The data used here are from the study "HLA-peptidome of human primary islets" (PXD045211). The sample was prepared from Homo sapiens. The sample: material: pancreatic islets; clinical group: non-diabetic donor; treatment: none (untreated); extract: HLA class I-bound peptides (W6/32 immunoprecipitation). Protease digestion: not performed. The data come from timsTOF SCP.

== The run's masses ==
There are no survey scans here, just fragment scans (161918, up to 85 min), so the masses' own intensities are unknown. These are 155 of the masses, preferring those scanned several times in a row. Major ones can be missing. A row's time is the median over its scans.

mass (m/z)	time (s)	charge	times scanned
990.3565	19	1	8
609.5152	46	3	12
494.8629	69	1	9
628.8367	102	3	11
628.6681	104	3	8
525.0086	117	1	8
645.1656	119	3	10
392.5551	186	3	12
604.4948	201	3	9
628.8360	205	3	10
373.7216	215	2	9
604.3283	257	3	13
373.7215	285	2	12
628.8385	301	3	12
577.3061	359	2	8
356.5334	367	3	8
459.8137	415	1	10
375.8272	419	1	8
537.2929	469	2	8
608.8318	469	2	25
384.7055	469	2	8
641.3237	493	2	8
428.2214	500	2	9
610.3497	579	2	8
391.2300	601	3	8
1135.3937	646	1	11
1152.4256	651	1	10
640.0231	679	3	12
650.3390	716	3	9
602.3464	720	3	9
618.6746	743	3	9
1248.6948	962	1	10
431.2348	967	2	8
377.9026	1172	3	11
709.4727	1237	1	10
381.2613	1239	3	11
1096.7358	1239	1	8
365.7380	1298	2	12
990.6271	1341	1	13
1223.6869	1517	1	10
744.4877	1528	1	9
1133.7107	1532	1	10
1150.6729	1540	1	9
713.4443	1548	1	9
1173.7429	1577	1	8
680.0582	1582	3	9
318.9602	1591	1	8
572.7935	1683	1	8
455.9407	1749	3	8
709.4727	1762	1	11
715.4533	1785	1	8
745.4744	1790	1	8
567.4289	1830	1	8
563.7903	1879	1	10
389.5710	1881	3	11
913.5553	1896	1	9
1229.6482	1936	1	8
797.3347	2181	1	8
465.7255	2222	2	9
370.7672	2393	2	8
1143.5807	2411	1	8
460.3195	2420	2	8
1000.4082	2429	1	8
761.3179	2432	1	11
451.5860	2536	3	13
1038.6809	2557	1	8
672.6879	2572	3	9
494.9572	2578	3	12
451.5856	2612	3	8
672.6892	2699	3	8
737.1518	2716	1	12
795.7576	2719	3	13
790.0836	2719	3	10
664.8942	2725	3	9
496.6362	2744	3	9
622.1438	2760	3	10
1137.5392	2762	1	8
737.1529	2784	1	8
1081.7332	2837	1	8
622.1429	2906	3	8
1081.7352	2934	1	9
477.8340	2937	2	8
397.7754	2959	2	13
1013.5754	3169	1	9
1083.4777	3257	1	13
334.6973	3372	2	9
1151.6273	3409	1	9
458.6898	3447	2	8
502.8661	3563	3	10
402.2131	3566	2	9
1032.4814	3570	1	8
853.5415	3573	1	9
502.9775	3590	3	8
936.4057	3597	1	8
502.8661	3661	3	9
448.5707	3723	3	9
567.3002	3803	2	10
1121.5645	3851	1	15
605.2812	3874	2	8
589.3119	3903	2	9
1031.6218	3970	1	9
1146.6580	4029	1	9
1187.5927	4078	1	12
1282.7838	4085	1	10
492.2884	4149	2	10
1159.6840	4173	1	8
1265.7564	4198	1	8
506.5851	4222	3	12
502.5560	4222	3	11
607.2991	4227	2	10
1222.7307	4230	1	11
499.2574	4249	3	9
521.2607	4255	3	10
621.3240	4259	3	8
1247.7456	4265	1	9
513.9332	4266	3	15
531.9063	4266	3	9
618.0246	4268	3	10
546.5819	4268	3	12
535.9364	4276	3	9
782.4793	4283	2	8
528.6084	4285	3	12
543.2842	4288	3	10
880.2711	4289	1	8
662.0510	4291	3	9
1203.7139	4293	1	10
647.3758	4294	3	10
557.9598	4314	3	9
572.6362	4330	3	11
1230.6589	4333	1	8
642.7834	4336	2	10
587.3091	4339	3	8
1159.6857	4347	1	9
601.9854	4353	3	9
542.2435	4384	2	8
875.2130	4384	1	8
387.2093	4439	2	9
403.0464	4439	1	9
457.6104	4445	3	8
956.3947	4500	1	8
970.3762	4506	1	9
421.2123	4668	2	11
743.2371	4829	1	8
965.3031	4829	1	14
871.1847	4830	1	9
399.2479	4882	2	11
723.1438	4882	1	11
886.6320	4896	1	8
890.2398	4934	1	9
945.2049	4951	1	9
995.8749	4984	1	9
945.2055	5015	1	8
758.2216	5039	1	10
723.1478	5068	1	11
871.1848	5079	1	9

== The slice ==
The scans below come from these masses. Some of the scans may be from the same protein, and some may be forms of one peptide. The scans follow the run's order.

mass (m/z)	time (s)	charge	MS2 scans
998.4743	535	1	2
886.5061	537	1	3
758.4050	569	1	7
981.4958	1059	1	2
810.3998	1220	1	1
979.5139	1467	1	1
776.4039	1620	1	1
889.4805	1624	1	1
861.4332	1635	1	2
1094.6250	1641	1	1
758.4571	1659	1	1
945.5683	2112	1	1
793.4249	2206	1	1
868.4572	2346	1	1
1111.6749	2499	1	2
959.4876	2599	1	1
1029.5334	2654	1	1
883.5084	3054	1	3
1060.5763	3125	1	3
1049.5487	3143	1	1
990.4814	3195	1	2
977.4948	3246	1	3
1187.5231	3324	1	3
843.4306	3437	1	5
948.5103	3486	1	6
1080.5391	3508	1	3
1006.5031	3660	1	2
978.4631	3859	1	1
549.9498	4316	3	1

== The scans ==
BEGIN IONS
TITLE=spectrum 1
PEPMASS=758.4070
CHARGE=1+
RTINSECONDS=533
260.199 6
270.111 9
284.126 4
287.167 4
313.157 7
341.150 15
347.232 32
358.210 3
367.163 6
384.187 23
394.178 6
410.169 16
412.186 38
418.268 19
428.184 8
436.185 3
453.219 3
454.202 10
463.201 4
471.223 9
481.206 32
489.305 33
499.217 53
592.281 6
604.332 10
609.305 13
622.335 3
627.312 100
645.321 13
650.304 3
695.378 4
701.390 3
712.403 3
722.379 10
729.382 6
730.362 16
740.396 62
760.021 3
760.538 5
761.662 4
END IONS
Top candidate: GPDAASKL (prob. 99%)
Peak identities: 627.31 [b7+], 740.40 [parent-H2O+], 499.22 [b6+], 412.19 [b5+], 489.31 [y5+], 481.21 [b6-H2O+], 347.23 [y3+], 384.19 [a5+], 418.27 [y4+], 341.15 [b4+], 609.31 [b7-H2O+], 604.33 [y6+], 471.22 [a6+], 270.11 [b3+], 313.16 [a4+], 394.18 [b5-H2O+], 260.20 [y2+], 284.13 [internal PDA], 701.39 [y7+], 358.21 [internal AASK]

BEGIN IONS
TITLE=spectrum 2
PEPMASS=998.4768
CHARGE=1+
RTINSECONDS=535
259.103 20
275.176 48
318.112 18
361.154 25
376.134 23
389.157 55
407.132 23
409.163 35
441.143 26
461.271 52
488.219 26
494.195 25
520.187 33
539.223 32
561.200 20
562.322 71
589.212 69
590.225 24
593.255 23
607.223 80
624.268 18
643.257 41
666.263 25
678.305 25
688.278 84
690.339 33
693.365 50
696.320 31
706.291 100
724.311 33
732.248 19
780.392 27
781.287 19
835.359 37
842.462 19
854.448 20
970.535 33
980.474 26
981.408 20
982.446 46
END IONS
Top candidate: MSSMTSVQK (prob. 99%)
Peak identities: 706.29 [b7-H2O+], 607.22 [b6-H2O+], 562.32 [y5+], 461.27 [y4+], 693.37 [y6+], 275.18 [y2+], 835.36 [b8-NH3+], 520.19 [b5-H2O+], 724.31 [b7+], 780.39 [y7+], 980.47 [parent-H2O+], 981.41 [parent-NH3+]

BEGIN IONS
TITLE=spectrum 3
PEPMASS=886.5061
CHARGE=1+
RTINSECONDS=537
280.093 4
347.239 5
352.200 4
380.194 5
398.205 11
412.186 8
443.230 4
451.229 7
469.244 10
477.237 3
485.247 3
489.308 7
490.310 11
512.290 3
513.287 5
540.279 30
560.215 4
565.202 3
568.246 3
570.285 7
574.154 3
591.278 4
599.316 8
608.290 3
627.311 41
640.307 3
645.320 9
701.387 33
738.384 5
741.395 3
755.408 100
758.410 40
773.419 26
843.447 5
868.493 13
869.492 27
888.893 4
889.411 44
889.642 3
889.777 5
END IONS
Compared with scan 1, the neutral mass is about 128.10 Da heavier. Recurring here: scan 1's y5+ and y7+. Moved by the same mass: that scan's b3+ to 398.21 (b4+ here), b4+ to 469.24 (b5+ here), b5+ to 540.28 (b6+ here), b6+ to 627.31 (b7+ here), b7+ to 755.41 (b8+ here).
Top candidate: KGPDAASKL (prob. 99%)
Peak identities: 755.41 [b8+], 627.31 [b7+], 758.41 [y8+], 701.39 [y7+], 540.28 [b6+], 868.49 [parent-H2O+], 398.21 [b4+], 469.24 [b5+], 599.32 [a7+], 451.23 [b5-H2O+], 489.31 [y5+], 570.29 [internal PDAASK], 380.19 [b4-H2O+], 738.38 [b8-NH3+], 512.29 [a6+]

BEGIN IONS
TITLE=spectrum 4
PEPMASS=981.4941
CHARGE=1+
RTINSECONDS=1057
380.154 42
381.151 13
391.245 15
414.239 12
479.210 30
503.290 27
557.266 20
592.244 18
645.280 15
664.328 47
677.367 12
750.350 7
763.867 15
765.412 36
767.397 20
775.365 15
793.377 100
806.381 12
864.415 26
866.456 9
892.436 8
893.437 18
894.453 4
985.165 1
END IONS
Top candidate: SEYVKGEVA (prob. 99%)
Peak identities: 793.38 [b7+], 664.33 [b6+], 380.15 [b3+], 765.41 [y7+], 479.21 [b4+], 503.29 [y5+], 775.37 [b7-H2O+], 381.15 [b3+ isotope], 414.24 [internal VKGE], 892.44 [b8+], 894.45 [y8+]

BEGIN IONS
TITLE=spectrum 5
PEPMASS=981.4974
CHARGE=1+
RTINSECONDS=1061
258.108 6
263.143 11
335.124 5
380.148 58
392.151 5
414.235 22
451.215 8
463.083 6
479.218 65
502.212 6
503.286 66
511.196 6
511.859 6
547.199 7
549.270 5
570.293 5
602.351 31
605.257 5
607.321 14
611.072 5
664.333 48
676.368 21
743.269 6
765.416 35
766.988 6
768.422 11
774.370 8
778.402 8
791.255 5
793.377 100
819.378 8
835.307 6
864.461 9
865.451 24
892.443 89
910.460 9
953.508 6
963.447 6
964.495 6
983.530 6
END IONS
The same precursor as scan 4 and at about the same time. The peaks in common include scan 4's b3+, b4+, b6+, b7+, b8+, y5+ and y7+.
Top candidate: SEYVKGEVA (prob. 99%)
Peak identities: 793.38 [b7+], 892.44 [b8+], 503.29 [y5+], 479.22 [b4+], 380.15 [b3+], 664.33 [b6+], 765.42 [y7+], 602.35 [y6+], 414.24 [internal VKGE], 607.32 [b5+], 263.14 [internal YV], 864.46 [a8+], 451.22 [a4+]

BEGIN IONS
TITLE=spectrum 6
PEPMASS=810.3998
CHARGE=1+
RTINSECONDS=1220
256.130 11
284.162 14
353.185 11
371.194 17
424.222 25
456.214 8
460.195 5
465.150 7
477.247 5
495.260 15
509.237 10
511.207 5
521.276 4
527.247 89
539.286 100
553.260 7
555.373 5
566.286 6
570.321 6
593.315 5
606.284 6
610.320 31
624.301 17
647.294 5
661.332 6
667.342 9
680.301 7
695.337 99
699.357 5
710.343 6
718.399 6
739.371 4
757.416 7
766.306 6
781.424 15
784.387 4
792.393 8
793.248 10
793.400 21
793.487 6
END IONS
Top candidate: AEAPASPAP (prob. 99%)
Peak identities: 539.29 [y6+], 695.34 [b8+], 527.25 [b6+], 610.32 [y7+], 424.22 [y5-H2O+], 371.19 [y4+], 624.30 [b7+], 284.16 [y3+], 353.19 [y4-H2O+], 256.13 [internal PAS], 509.24 [b6-H2O+], 667.34 [a8+], 792.39 [parent-H2O+], 606.28 [b7-H2O+], 521.28 [y6-H2O+], 739.37 [y8+]

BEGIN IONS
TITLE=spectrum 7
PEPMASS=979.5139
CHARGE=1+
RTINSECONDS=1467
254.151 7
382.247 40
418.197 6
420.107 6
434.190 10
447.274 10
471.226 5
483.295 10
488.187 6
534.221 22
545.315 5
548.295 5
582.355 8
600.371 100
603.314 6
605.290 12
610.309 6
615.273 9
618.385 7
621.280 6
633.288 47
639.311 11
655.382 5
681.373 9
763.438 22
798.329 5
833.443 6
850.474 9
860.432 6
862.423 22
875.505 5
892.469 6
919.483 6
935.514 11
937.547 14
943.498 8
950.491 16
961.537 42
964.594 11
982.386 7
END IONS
Top candidate: SEYPGVKTV (prob. 99%)
Peak identities: 600.37 [y6+], 633.29 [b6+], 382.25 [internal PGVK], 763.44 [y7+], 534.22 [b5+], 862.42 [b8+], 605.29 [a6+], 483.30 [internal PGVKT], 615.27 [b6-H2O+], 582.36 [y6-H2O+], 254.15 [internal PGV], 892.47 [y8+]

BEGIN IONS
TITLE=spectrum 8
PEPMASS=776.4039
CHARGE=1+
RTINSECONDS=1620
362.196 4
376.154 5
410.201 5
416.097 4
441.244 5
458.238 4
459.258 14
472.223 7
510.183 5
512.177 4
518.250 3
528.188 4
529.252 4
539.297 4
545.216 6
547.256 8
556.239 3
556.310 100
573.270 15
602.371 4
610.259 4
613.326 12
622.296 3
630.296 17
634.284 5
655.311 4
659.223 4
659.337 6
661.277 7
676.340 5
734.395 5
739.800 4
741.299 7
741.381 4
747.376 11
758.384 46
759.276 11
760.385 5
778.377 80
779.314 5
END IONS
Top candidate: YGPPGTGK (prob. 99%)
Peak identities: 556.31 [y6+], 758.38 [parent-H2O+], 630.30 [b7+], 573.27 [b6+], 459.26 [y5+], 613.33 [y7+], 472.22 [b5+], 441.24 [y5-H2O+], 410.20 [internal PPGTG], 539.30 [y6-NH3+], 362.20 [y4+]

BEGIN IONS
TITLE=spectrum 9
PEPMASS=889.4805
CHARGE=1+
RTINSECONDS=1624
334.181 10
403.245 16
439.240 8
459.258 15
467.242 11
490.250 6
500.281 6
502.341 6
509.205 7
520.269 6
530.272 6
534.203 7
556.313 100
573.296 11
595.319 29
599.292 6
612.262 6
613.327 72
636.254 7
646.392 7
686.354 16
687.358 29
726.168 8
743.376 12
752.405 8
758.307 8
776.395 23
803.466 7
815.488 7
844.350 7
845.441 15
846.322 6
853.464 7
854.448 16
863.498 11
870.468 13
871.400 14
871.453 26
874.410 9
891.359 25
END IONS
Relative to scan 8, this peptide measures about 113.08 Da heavier. Shared peaks include that scan's y5+, y6+ and y7+. Moved by the same mass: that scan's b6+ to 686.35 (b7+ here), b7+ to 743.38 (b8+ here).
Top candidate: LYGPPGTGK (prob. 99%)
Peak identities: 556.31 [y6+], 613.33 [y7+], 595.32 [y7-H2O+], 776.40 [y8+], 686.35 [b7+], 459.26 [y5+], 743.38 [b8+], 334.18 [b3+]

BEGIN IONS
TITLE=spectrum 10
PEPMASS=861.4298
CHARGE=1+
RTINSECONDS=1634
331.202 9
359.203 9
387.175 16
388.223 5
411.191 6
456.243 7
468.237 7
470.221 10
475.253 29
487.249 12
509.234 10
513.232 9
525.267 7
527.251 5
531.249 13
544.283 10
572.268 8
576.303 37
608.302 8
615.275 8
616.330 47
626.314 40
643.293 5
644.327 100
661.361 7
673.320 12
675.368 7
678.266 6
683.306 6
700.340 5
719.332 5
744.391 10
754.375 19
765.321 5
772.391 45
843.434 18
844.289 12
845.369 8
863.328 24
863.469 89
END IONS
Top candidate: GEVTSGLQA (prob. 95%)
Peak identities: 644.33 [b7+], 616.33 [a7+], 772.39 [b8+], 626.31 [b7-H2O+], 576.30 [y6+], 475.25 [y5+], 754.38 [b8-H2O+], 843.43 [parent-H2O+], 531.25 [b6+], 744.39 [a8+], 513.23 [b6-H2O+], 331.20 [y3+], 675.37 [y7+], 388.22 [y4+]

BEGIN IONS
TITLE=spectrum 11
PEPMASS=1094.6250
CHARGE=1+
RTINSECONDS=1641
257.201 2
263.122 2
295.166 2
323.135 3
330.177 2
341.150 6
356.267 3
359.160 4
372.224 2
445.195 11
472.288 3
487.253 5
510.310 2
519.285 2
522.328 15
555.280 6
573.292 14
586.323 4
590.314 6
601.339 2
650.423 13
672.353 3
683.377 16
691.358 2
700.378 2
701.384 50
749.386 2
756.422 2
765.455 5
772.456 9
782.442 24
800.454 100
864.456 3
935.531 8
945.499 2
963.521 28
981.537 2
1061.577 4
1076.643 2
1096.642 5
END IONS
Top candidate: TLDDKKVYL (prob. 99%)
Peak identities: 800.45 [b7+], 701.38 [b6+], 963.52 [b8+], 782.44 [b7-H2O+], 683.38 [b6-H2O+], 522.33 [y4+], 573.29 [b5+], 650.42 [y5+], 445.20 [b4+], 772.46 [a7+], 935.53 [a8+], 555.28 [b5-H2O+], 487.25 [internal DDKK], 765.46 [y6+], 359.16 [internal DDK], 356.27 [internal KKV], 372.22 [internal DKK], 945.50 [b8-H2O+], 257.20 [internal KK], 295.17 [y2+]

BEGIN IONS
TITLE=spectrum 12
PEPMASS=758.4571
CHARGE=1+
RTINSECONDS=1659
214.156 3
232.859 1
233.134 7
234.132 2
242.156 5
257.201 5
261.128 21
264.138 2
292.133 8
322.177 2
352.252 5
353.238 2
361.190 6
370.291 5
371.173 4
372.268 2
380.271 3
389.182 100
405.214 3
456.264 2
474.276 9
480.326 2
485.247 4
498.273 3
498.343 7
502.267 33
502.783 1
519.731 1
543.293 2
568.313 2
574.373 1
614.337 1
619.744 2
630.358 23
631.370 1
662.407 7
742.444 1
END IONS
Top candidate: KKLGAGEG-(amid) (prob. 35%) or KKPGSKN (prob. 30%) or something else (prob. 35%)
Peak identities (top candidate): 389.18 [y5+], 502.27 [y6+], 630.36 [y7+], 261.13 [y3+], 498.34 [b5+], 257.20 [b2+], 370.29 [b3+], 242.16 [internal LGA], 371.17 [y5-H2O+], 480.33 [b5-H2O+], 631.37 [y7+ isotope]

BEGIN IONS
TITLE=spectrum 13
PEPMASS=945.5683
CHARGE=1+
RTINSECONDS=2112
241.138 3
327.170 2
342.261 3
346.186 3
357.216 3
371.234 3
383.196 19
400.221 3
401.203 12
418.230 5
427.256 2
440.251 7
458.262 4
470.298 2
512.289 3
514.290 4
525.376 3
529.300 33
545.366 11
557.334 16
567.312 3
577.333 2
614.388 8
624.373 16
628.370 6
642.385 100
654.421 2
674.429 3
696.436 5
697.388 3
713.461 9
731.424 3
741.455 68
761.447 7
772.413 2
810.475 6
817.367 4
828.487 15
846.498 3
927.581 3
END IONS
Top candidate: ALSEKIVSV (prob. 99%)
Peak identities: 642.39 [b6+], 741.46 [b7+], 529.30 [b5+], 383.20 [b4-H2O+], 624.37 [b6-H2O+], 828.49 [b8+], 401.20 [b4+], 545.37 [y5+], 713.46 [a7+], 614.39 [a6+], 761.45 [y7+], 810.48 [b8-H2O+], 458.26 [internal LSEK], 371.23 [internal EKI], 470.30 [internal EKIV]

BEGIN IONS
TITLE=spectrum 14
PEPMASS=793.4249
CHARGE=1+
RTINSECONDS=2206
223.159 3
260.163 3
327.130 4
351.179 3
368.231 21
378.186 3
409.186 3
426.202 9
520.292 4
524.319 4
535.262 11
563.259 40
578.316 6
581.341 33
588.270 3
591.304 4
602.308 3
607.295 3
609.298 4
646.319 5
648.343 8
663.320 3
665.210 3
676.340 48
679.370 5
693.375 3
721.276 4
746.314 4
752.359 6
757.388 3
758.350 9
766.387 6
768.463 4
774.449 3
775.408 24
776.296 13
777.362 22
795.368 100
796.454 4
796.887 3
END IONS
Top candidate: PDGGVHIV (prob. 98%)
Peak identities: 676.34 [b7+], 563.26 [b6+], 581.34 [y6+], 775.41 [parent-H2O+], 368.23 [y3+], 535.26 [a6+], 426.20 [b5+], 648.34 [a7+], 524.32 [y5+], 327.13 [b4+], 351.18 [internal GGVH]

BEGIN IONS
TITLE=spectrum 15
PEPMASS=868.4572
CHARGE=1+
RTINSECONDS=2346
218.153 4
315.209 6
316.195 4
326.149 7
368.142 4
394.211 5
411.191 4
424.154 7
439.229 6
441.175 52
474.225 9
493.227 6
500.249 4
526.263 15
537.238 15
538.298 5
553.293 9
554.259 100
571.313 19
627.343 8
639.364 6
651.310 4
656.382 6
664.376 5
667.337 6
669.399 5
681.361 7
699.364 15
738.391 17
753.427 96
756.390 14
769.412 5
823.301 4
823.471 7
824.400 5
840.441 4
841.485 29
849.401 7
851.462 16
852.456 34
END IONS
Top candidate: DPNNIPKA (prob. 99%)
Peak identities: 554.26 [b5+], 753.43 [y7+], 441.18 [b4+], 537.24 [b5-NH3+], 526.26 [a5+], 326.15 [internal PNN], 424.15 [b4-NH3+], 315.21 [y3+], 639.36 [y6-NH3+], 656.38 [y6+], 439.23 [internal PNNI], 664.38 [internal PNNIPK], 651.31 [b6+], 218.15 [y2+]

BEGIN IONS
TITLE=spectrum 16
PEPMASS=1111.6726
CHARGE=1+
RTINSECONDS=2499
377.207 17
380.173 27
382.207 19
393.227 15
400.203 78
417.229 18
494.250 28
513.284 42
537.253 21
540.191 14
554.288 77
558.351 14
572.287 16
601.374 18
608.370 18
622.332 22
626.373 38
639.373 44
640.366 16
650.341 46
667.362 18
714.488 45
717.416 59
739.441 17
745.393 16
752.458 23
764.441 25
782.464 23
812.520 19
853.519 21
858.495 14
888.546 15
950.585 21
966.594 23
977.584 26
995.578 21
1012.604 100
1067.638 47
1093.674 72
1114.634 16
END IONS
Top candidate: HPYRLILTV (prob. 90%)
Peak identities: 554.29 [b4+], 1093.67 [parent-H2O+], 650.34 [b5-NH3+], 714.49 [y6+], 639.37 [a5+], 977.58 [b8-NH3+], 537.25 [b4-NH3+], 667.36 [b5+], 417.23 [internal PYR], 640.37 [a5+ isotope]

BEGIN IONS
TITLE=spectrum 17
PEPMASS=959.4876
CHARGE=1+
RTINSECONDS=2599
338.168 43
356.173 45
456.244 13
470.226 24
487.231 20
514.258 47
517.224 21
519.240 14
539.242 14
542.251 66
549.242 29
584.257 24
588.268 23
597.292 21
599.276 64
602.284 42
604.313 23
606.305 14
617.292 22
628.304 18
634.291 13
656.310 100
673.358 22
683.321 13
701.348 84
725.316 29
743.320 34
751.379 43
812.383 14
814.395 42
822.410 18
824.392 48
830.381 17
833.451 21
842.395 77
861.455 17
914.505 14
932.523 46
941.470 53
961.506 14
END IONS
Top candidate: HAFWGGSVV (prob. 99%)
Peak identities: 656.31 [b6+], 842.40 [b8+], 542.25 [b4+], 599.28 [b5+], 941.47 [parent-H2O+], 824.39 [b8-H2O+], 514.26 [a4+], 356.17 [b3+], 751.38 [y7+], 814.40 [a8+], 743.32 [b7+], 725.32 [b7-H2O+], 604.31 [y6+], 822.41 [y8+], 628.30 [a6+]

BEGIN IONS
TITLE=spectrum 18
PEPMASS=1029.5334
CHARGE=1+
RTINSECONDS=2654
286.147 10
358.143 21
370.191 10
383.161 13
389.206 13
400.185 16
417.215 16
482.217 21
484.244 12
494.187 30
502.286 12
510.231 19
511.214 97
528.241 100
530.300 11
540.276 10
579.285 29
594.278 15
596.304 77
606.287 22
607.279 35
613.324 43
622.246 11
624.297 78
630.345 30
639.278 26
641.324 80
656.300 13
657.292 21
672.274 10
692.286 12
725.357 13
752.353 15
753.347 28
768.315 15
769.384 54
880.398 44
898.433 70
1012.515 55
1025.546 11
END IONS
Top candidate: GLDNQIQEI (prob. 99%)
Peak identities: 528.24 [b5+], 511.21 [b5-NH3+], 641.32 [b6+], 624.30 [b6-NH3+], 898.43 [b8+], 769.38 [b7+], 613.32 [y5-NH3+], 630.35 [y5+], 510.23 [b5-H2O+], 400.19 [b4+], 752.35 [b7-NH3+], 389.21 [y3+], 383.16 [b4-NH3+], 502.29 [y4+], 484.24 [internal NQIQ]

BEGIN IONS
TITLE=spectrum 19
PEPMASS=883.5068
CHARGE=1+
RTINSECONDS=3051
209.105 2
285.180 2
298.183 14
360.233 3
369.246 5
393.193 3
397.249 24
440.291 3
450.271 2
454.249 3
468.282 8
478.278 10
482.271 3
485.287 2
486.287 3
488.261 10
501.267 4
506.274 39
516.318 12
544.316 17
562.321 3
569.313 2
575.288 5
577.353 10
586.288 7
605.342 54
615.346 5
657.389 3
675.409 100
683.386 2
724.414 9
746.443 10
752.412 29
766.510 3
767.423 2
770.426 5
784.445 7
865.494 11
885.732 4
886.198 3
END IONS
Top candidate: HAPSIVFI (prob. 99%)
Peak identities: 675.41 [y6+], 605.34 [b6+], 506.27 [b5+], 752.41 [b7+], 397.25 [internal PSIV], 544.32 [internal PSIVF], 865.49 [parent-H2O+], 488.26 [b5-H2O+], 746.44 [y7+], 478.28 [a5+], 577.35 [a6+], 724.41 [a7+], 393.19 [b4+], 360.23 [y3-H2O+], 209.11 [b2+]

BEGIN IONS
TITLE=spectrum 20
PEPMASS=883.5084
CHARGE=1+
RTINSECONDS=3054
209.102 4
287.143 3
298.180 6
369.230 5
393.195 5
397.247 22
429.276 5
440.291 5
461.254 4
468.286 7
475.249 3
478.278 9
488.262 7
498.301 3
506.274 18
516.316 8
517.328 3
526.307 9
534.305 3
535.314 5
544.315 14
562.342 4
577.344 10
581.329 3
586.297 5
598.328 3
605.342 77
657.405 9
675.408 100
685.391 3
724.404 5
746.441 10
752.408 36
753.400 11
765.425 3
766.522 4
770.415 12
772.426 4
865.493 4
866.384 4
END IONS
Same precursor as scan 19 and at about the same time. The peaks in common include that scan's b2+, b4+, b5+, b6+, b7+, y6+ and y7+.
Top candidate: HAPSIVFI (prob. 99%)
Peak identities: 675.41 [y6+], 605.34 [b6+], 752.41 [b7+], 397.25 [internal PSIV], 506.27 [b5+], 544.32 [internal PSIVF], 753.40 [b7+ isotope], 746.44 [y7+], 577.34 [a6+], 478.28 [a5+], 657.41 [y6-H2O+], 488.26 [b5-H2O+], 298.18 [internal PSI], 724.40 [a7+], 393.20 [b4+], 865.49 [parent-H2O+], 209.10 [b2+]

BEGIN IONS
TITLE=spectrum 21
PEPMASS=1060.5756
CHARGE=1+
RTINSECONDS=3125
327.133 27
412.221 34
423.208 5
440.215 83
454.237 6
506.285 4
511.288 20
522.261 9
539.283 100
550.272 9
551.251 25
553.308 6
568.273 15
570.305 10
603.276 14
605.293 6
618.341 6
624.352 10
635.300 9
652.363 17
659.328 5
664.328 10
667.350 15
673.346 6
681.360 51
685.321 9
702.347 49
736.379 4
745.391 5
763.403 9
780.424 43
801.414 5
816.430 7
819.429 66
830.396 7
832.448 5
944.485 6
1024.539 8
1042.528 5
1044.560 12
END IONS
Top candidate: IQPDNIVYV (prob. 99%)
Peak identities: 539.28 [internal PDNIV], 440.22 [internal PDNI], 819.43 [y7+], 681.36 [b6+], 702.35 [internal PDNIVY], 780.42 [b7+], 327.13 [internal PDN], 551.25 [b5-NH3+], 568.27 [b5+], 664.33 [b6-NH3+], 763.40 [b7-NH3+], 550.27 [b5-H2O+], 454.24 [b4+], 801.41 [y7-H2O+]

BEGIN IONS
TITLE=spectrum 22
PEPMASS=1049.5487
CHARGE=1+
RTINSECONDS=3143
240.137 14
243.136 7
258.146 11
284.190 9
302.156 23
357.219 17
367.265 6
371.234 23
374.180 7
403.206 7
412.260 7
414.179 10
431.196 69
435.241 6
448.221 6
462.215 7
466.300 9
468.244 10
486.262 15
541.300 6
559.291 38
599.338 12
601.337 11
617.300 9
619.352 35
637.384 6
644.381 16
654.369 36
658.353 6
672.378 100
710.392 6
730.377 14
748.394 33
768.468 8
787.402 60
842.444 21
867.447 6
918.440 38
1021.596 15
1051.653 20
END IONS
Top candidate: GMLEKIDMI (prob. 99%)
Peak identities: 672.38 [b6+], 431.20 [b4+], 787.40 [b7+], 559.29 [b5+], 918.44 [b8+], 654.37 [b6-H2O+], 619.35 [y5+], 748.39 [y6+], 302.16 [b3+], 371.23 [internal LEK], 357.22 [internal KID], 644.38 [a6+], 486.26 [internal EKID], 730.38 [y6-H2O+], 240.14 [internal EK-H2O], 258.15 [internal EK], 601.34 [y5-H2O+], 243.14 [internal LE], 374.18 [internal MLE], 403.21 [a4+]

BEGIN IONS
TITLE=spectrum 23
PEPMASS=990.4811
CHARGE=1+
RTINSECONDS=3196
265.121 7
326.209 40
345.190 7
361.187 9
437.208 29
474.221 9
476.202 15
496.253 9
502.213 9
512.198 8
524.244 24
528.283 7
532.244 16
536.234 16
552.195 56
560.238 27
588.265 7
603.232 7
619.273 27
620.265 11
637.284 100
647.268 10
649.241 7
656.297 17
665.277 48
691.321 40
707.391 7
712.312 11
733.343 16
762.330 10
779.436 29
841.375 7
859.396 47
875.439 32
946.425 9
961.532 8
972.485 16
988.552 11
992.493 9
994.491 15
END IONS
Top candidate: YEDSGIPLP (prob. 95%)
Peak identities: 637.28 [a6+], 552.20 [b5+], 665.28 [b6+], 326.21 [y3+], 972.49 [parent-H2O+], 762.33 [b7+], 647.27 [b6-H2O+], 265.12 [a2+]
Another precursor seems to contribute: DAIHSMGFI (1+, m/z 990.47): 524.24 [b5+], 691.32 [y6+], 712.31 [b7+], 875.44 [y8+]

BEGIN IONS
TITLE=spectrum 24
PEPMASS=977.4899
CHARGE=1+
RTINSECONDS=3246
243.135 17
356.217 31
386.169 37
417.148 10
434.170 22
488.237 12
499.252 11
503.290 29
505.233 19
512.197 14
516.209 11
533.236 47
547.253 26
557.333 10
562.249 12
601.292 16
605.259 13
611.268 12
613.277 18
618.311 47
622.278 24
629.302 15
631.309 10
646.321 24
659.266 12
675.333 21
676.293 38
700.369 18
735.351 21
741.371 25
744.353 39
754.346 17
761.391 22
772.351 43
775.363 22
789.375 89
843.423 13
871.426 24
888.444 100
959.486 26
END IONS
Top candidate: LEIFDGNVA (prob. 99%)
Peak identities: 888.44 [b8+], 789.38 [b7+], 618.31 [b5+], 772.35 [b7-NH3+], 386.17 [internal DGNV], 356.22 [b3+], 503.29 [b4+], 959.49 [parent-H2O+], 622.28 [y6+], 434.17 [internal FDGN], 761.39 [a7+], 675.33 [b6+], 505.23 [internal EIFD], 243.14 [b2+], 605.26 [y6-NH3+]

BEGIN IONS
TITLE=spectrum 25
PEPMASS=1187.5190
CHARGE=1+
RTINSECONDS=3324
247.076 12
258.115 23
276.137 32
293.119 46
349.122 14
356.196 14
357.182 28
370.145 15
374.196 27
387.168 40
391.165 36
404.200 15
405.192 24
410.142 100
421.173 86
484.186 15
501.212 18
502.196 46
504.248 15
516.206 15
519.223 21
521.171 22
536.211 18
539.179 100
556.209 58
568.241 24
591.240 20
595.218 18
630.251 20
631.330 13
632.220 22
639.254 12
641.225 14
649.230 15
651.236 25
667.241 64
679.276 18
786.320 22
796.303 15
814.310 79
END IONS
Top candidate: DMYEQFQNI (prob. 99%)
Peak identities: 410.14 [b3+], 539.18 [b4+], 421.17 [internal YEQ], 814.31 [b6+], 667.24 [b5+], 374.20 [y3+], 568.24 [internal YEQF], 521.17 [b4-H2O+], 786.32 [a6+], 504.25 [y4-NH3+], 649.23 [b5-H2O+], 796.30 [b6-H2O+], 404.20 [internal QFQ], 356.20 [y3-H2O+], 639.25 [a5+], 247.08 [b2+]

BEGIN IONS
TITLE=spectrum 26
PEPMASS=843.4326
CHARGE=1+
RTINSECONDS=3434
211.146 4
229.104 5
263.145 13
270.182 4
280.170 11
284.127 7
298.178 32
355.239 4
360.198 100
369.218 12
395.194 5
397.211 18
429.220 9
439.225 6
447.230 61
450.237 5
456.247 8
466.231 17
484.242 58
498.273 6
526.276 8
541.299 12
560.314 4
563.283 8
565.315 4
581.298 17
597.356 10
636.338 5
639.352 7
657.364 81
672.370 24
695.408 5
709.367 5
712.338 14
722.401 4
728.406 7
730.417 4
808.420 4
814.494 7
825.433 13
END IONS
Top candidate: DAPLSPML (prob. 99%)
Peak identities: 360.20 [y3+], 657.36 [y6+], 447.23 [y4+], 484.24 [b5+], 298.18 [internal PLS], 397.21 [b4+], 466.23 [b5-H2O+], 581.30 [b6+], 712.34 [b7+], 263.15 [y2+], 825.43 [parent-H2O+], 369.22 [a4+], 280.17 [internal PLS-H2O], 429.22 [y4-H2O+], 563.28 [b6-H2O+], 456.25 [a5+], 526.28 [internal PLSPM], 728.41 [y7+], 284.13 [b3+], 639.35 [y6-H2O+], 229.10 [internal PM], 560.31 [y5+], 211.15 [internal PL]

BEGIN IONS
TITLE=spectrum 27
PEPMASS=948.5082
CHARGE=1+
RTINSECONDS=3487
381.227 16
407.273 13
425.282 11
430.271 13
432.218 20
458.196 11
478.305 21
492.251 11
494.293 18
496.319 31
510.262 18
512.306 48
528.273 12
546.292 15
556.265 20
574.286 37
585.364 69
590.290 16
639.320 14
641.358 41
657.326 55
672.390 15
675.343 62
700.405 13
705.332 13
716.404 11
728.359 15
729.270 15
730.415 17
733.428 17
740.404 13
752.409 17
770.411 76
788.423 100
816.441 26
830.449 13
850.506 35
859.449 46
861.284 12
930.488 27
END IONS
Top candidate: FESPLTLAA (prob. 99%)
Peak identities: 788.42 [b7+], 770.41 [b7-H2O+], 585.36 [y6+], 675.34 [b6+], 657.33 [b6-H2O+], 859.45 [b8+], 574.29 [b5+], 496.32 [internal PLTLA], 930.49 [parent-H2O+], 556.27 [b5-H2O+], 672.39 [y7+], 546.29 [a5+], 425.28 [internal PLTL]

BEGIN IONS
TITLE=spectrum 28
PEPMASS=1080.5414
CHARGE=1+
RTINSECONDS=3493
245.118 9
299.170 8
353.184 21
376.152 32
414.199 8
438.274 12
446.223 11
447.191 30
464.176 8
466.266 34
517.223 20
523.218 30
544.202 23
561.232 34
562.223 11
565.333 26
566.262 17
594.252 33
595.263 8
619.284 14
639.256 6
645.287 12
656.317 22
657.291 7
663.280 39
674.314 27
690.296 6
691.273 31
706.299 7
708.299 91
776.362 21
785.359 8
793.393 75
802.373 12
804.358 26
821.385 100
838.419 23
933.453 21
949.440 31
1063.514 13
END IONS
Top candidate: FPYDANIQI (prob. 99%)
Peak identities: 821.39 [b7+], 708.30 [b6+], 793.39 [a7+], 561.23 [internal PYDAN], 594.25 [b5+], 376.15 [internal PYD], 949.44 [b8+], 691.27 [b6-NH3+], 447.19 [internal PYDA], 523.22 [b4+], 674.31 [internal PYDANI], 804.36 [b7-NH3+], 656.32 [y6-NH3+], 933.45 [y8+], 566.26 [a5+], 1063.51 [parent-NH3+], 299.17 [internal ANI], 414.20 [internal DANI], 595.26 [b5+ isotope], 464.18 [internal YDAN], 690.30 [b6-H2O+]

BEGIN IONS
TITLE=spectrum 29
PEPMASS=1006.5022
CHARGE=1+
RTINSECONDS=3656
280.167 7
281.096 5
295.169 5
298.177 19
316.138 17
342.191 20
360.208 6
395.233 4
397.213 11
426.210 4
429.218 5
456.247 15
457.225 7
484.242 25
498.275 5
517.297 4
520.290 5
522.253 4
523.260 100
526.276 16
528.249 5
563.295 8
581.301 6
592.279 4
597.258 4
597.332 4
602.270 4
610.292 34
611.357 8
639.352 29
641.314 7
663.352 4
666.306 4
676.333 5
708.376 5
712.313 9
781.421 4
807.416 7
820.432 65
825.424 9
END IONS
Against scan 26, the neutral mass is about 163.07 Da heavier. Recurring here: that scan's b4+, b5+ and b6+. Moved by the same mass: that scan's y2+ to 426.21 (y3+ here), y3+ to 523.26 (y4+ here), y4+ to 610.29 (y5+ here), y6+ to 820.43 (y7+ here).
Top candidate: DAPLSPMLY (prob. 99%)
Peak identities: 523.26 [y4+], 820.43 [y7+], 610.29 [y5+], 639.35 [internal PLSPML], 484.24 [b5+], 342.19 [internal PML], 298.18 [internal PLS], 316.14 [internal SPM], 526.28 [internal PLSPM], 456.25 [a5+], 397.21 [b4+], 825.42 [b8+], 563.30 [b6-H2O+], 280.17 [internal PLS-H2O], 807.42 [b8-H2O+], 581.30 [b6+], 295.17 [y2+], 429.22 [internal LSPM], 426.21 [y3+], 592.28 [y5-H2O+], 395.23 [internal PLSP]

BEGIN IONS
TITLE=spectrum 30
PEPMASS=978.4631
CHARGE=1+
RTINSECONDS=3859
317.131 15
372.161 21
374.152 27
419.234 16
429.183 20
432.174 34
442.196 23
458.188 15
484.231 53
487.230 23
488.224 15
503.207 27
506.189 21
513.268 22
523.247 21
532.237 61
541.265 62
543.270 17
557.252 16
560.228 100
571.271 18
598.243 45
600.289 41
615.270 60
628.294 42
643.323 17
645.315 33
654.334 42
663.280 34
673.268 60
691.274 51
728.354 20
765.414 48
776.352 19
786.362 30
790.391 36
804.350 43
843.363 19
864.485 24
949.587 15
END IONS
Top candidate: GMWGGAMLGV (prob. 99%)
Peak identities: 560.23 [b6+], 532.24 [a6+], 673.27 [b7-H2O+], 691.27 [b7+], 804.35 [b8+], 790.39 [y8+], 432.17 [b4+], 663.28 [a7+], 786.36 [b8-H2O+], 372.16 [internal WGGA], 843.36 [b9-H2O+], 776.35 [a8+], 419.23 [y4+], 317.13 [internal GGAM]

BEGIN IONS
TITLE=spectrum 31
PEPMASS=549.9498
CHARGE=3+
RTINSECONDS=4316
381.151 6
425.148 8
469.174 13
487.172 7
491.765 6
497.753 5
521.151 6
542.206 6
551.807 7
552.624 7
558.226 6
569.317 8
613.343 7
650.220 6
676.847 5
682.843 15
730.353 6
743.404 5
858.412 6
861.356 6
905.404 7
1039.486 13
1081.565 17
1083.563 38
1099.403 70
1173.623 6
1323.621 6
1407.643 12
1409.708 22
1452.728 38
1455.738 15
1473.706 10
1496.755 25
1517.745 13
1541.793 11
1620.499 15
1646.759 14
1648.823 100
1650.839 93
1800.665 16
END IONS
Top candidate: unassigned

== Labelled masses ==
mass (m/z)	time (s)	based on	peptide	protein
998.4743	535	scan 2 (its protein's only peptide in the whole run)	MSSMTSVQK	DDX31 (rests on one peptide)
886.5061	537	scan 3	KGPDAASKL	PSMC1
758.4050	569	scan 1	GPDAASKL	PSMC1
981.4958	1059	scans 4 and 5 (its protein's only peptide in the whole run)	SEYVKGEVA	PJA1 (rests on one peptide)
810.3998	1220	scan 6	AEAPASPAP	FOXO3 (or a close relative)
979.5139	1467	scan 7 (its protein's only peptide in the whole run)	SEYPGVKTV	CHRNA7 (rests on one peptide)
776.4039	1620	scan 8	YGPPGTGK	PSMC1 (or a close relative)
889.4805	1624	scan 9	LYGPPGTGK	PSMC1 (or a close relative)
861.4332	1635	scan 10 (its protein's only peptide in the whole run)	GEVTSGLQA	PAGR1 (rests on one peptide)
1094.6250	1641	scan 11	TLDDKKVYL	CCDC93
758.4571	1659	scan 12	KKLGAGEG-(amid) (only a guess)	TCOF1, if the peptide is right
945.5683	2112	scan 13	ALSEKIVSV	CCDC93
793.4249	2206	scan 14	PDGGVHIV	RBM12
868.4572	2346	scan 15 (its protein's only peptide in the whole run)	DPNNIPKA	ALG8 (rests on one peptide)
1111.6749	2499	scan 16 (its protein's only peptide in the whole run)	HPYRLILTV	TYK2 (rests on one peptide)
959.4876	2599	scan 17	HAFWGGSVV	ANKRD17
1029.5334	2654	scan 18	GLDNQIQEI	PSMC1
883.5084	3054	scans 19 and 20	HAPSIVFI	PSMC1
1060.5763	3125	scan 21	IQPDNIVYV	SRP54
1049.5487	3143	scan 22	GMLEKIDMI	RBM12
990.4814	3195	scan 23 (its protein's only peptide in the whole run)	YEDSGIPLP	BACC1 (rests on one peptide)
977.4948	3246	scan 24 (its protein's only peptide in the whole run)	LEIFDGNVA	UTRN (rests on one peptide)
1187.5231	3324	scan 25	DMYEQFQNI	SRP54
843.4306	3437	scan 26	DAPLSPML	FOXO3
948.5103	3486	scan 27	FESPLTLAA	ANKRD17 (or a close relative)
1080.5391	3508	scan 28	FPYDANIQI	VPS13C
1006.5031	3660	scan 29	DAPLSPMLY	FOXO3
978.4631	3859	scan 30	GMWGGAMLGV	TMEM276
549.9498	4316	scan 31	unknown	-

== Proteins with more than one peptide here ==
- Scans 1, 3, 8, 9, 18, 19 and 20: 6 peptides of 26S proteasome regulatory subunit 4 (PSMC1, P62191). These scans cover residues 41-49, 189-197, 224-232 and 277-284 of its 440 residues. 2 of the peptides could also come from a close relative.
- Scans 6, 26 and 29: 3 peptides of Forkhead box protein O3 (FOXO3, O43524). These scans cover residues 2-10 and 340-348 of its 673 residues. 1 of the peptides could also come from a close relative.
- Scans 11 and 13: 2 peptides of Coiled-coil domain-containing protein 93 (CCDC93, Q567U6). These scans cover residues 85-93 and 524-532 of its 631 residues.
- Scans 14 and 22: 2 peptides of RNA-binding protein 12 (RBM12, Q9NTZ6). These scans cover residues 29-36 and 509-517 of its 932 residues.
- Scans 17 and 27: 2 peptides of Ankyrin repeat domain-containing protein 17 (ANKRD17, O75179). These scans cover residues 467-475 and 2266-2274 of its 2603 residues. 1 of the peptides could also come from a close relative.
- Scans 21 and 25: 2 peptides of Signal recognition particle subunit SRP54 (SRP54, P61011). These scans cover residues 212-220 and 331-339 of its 504 residues.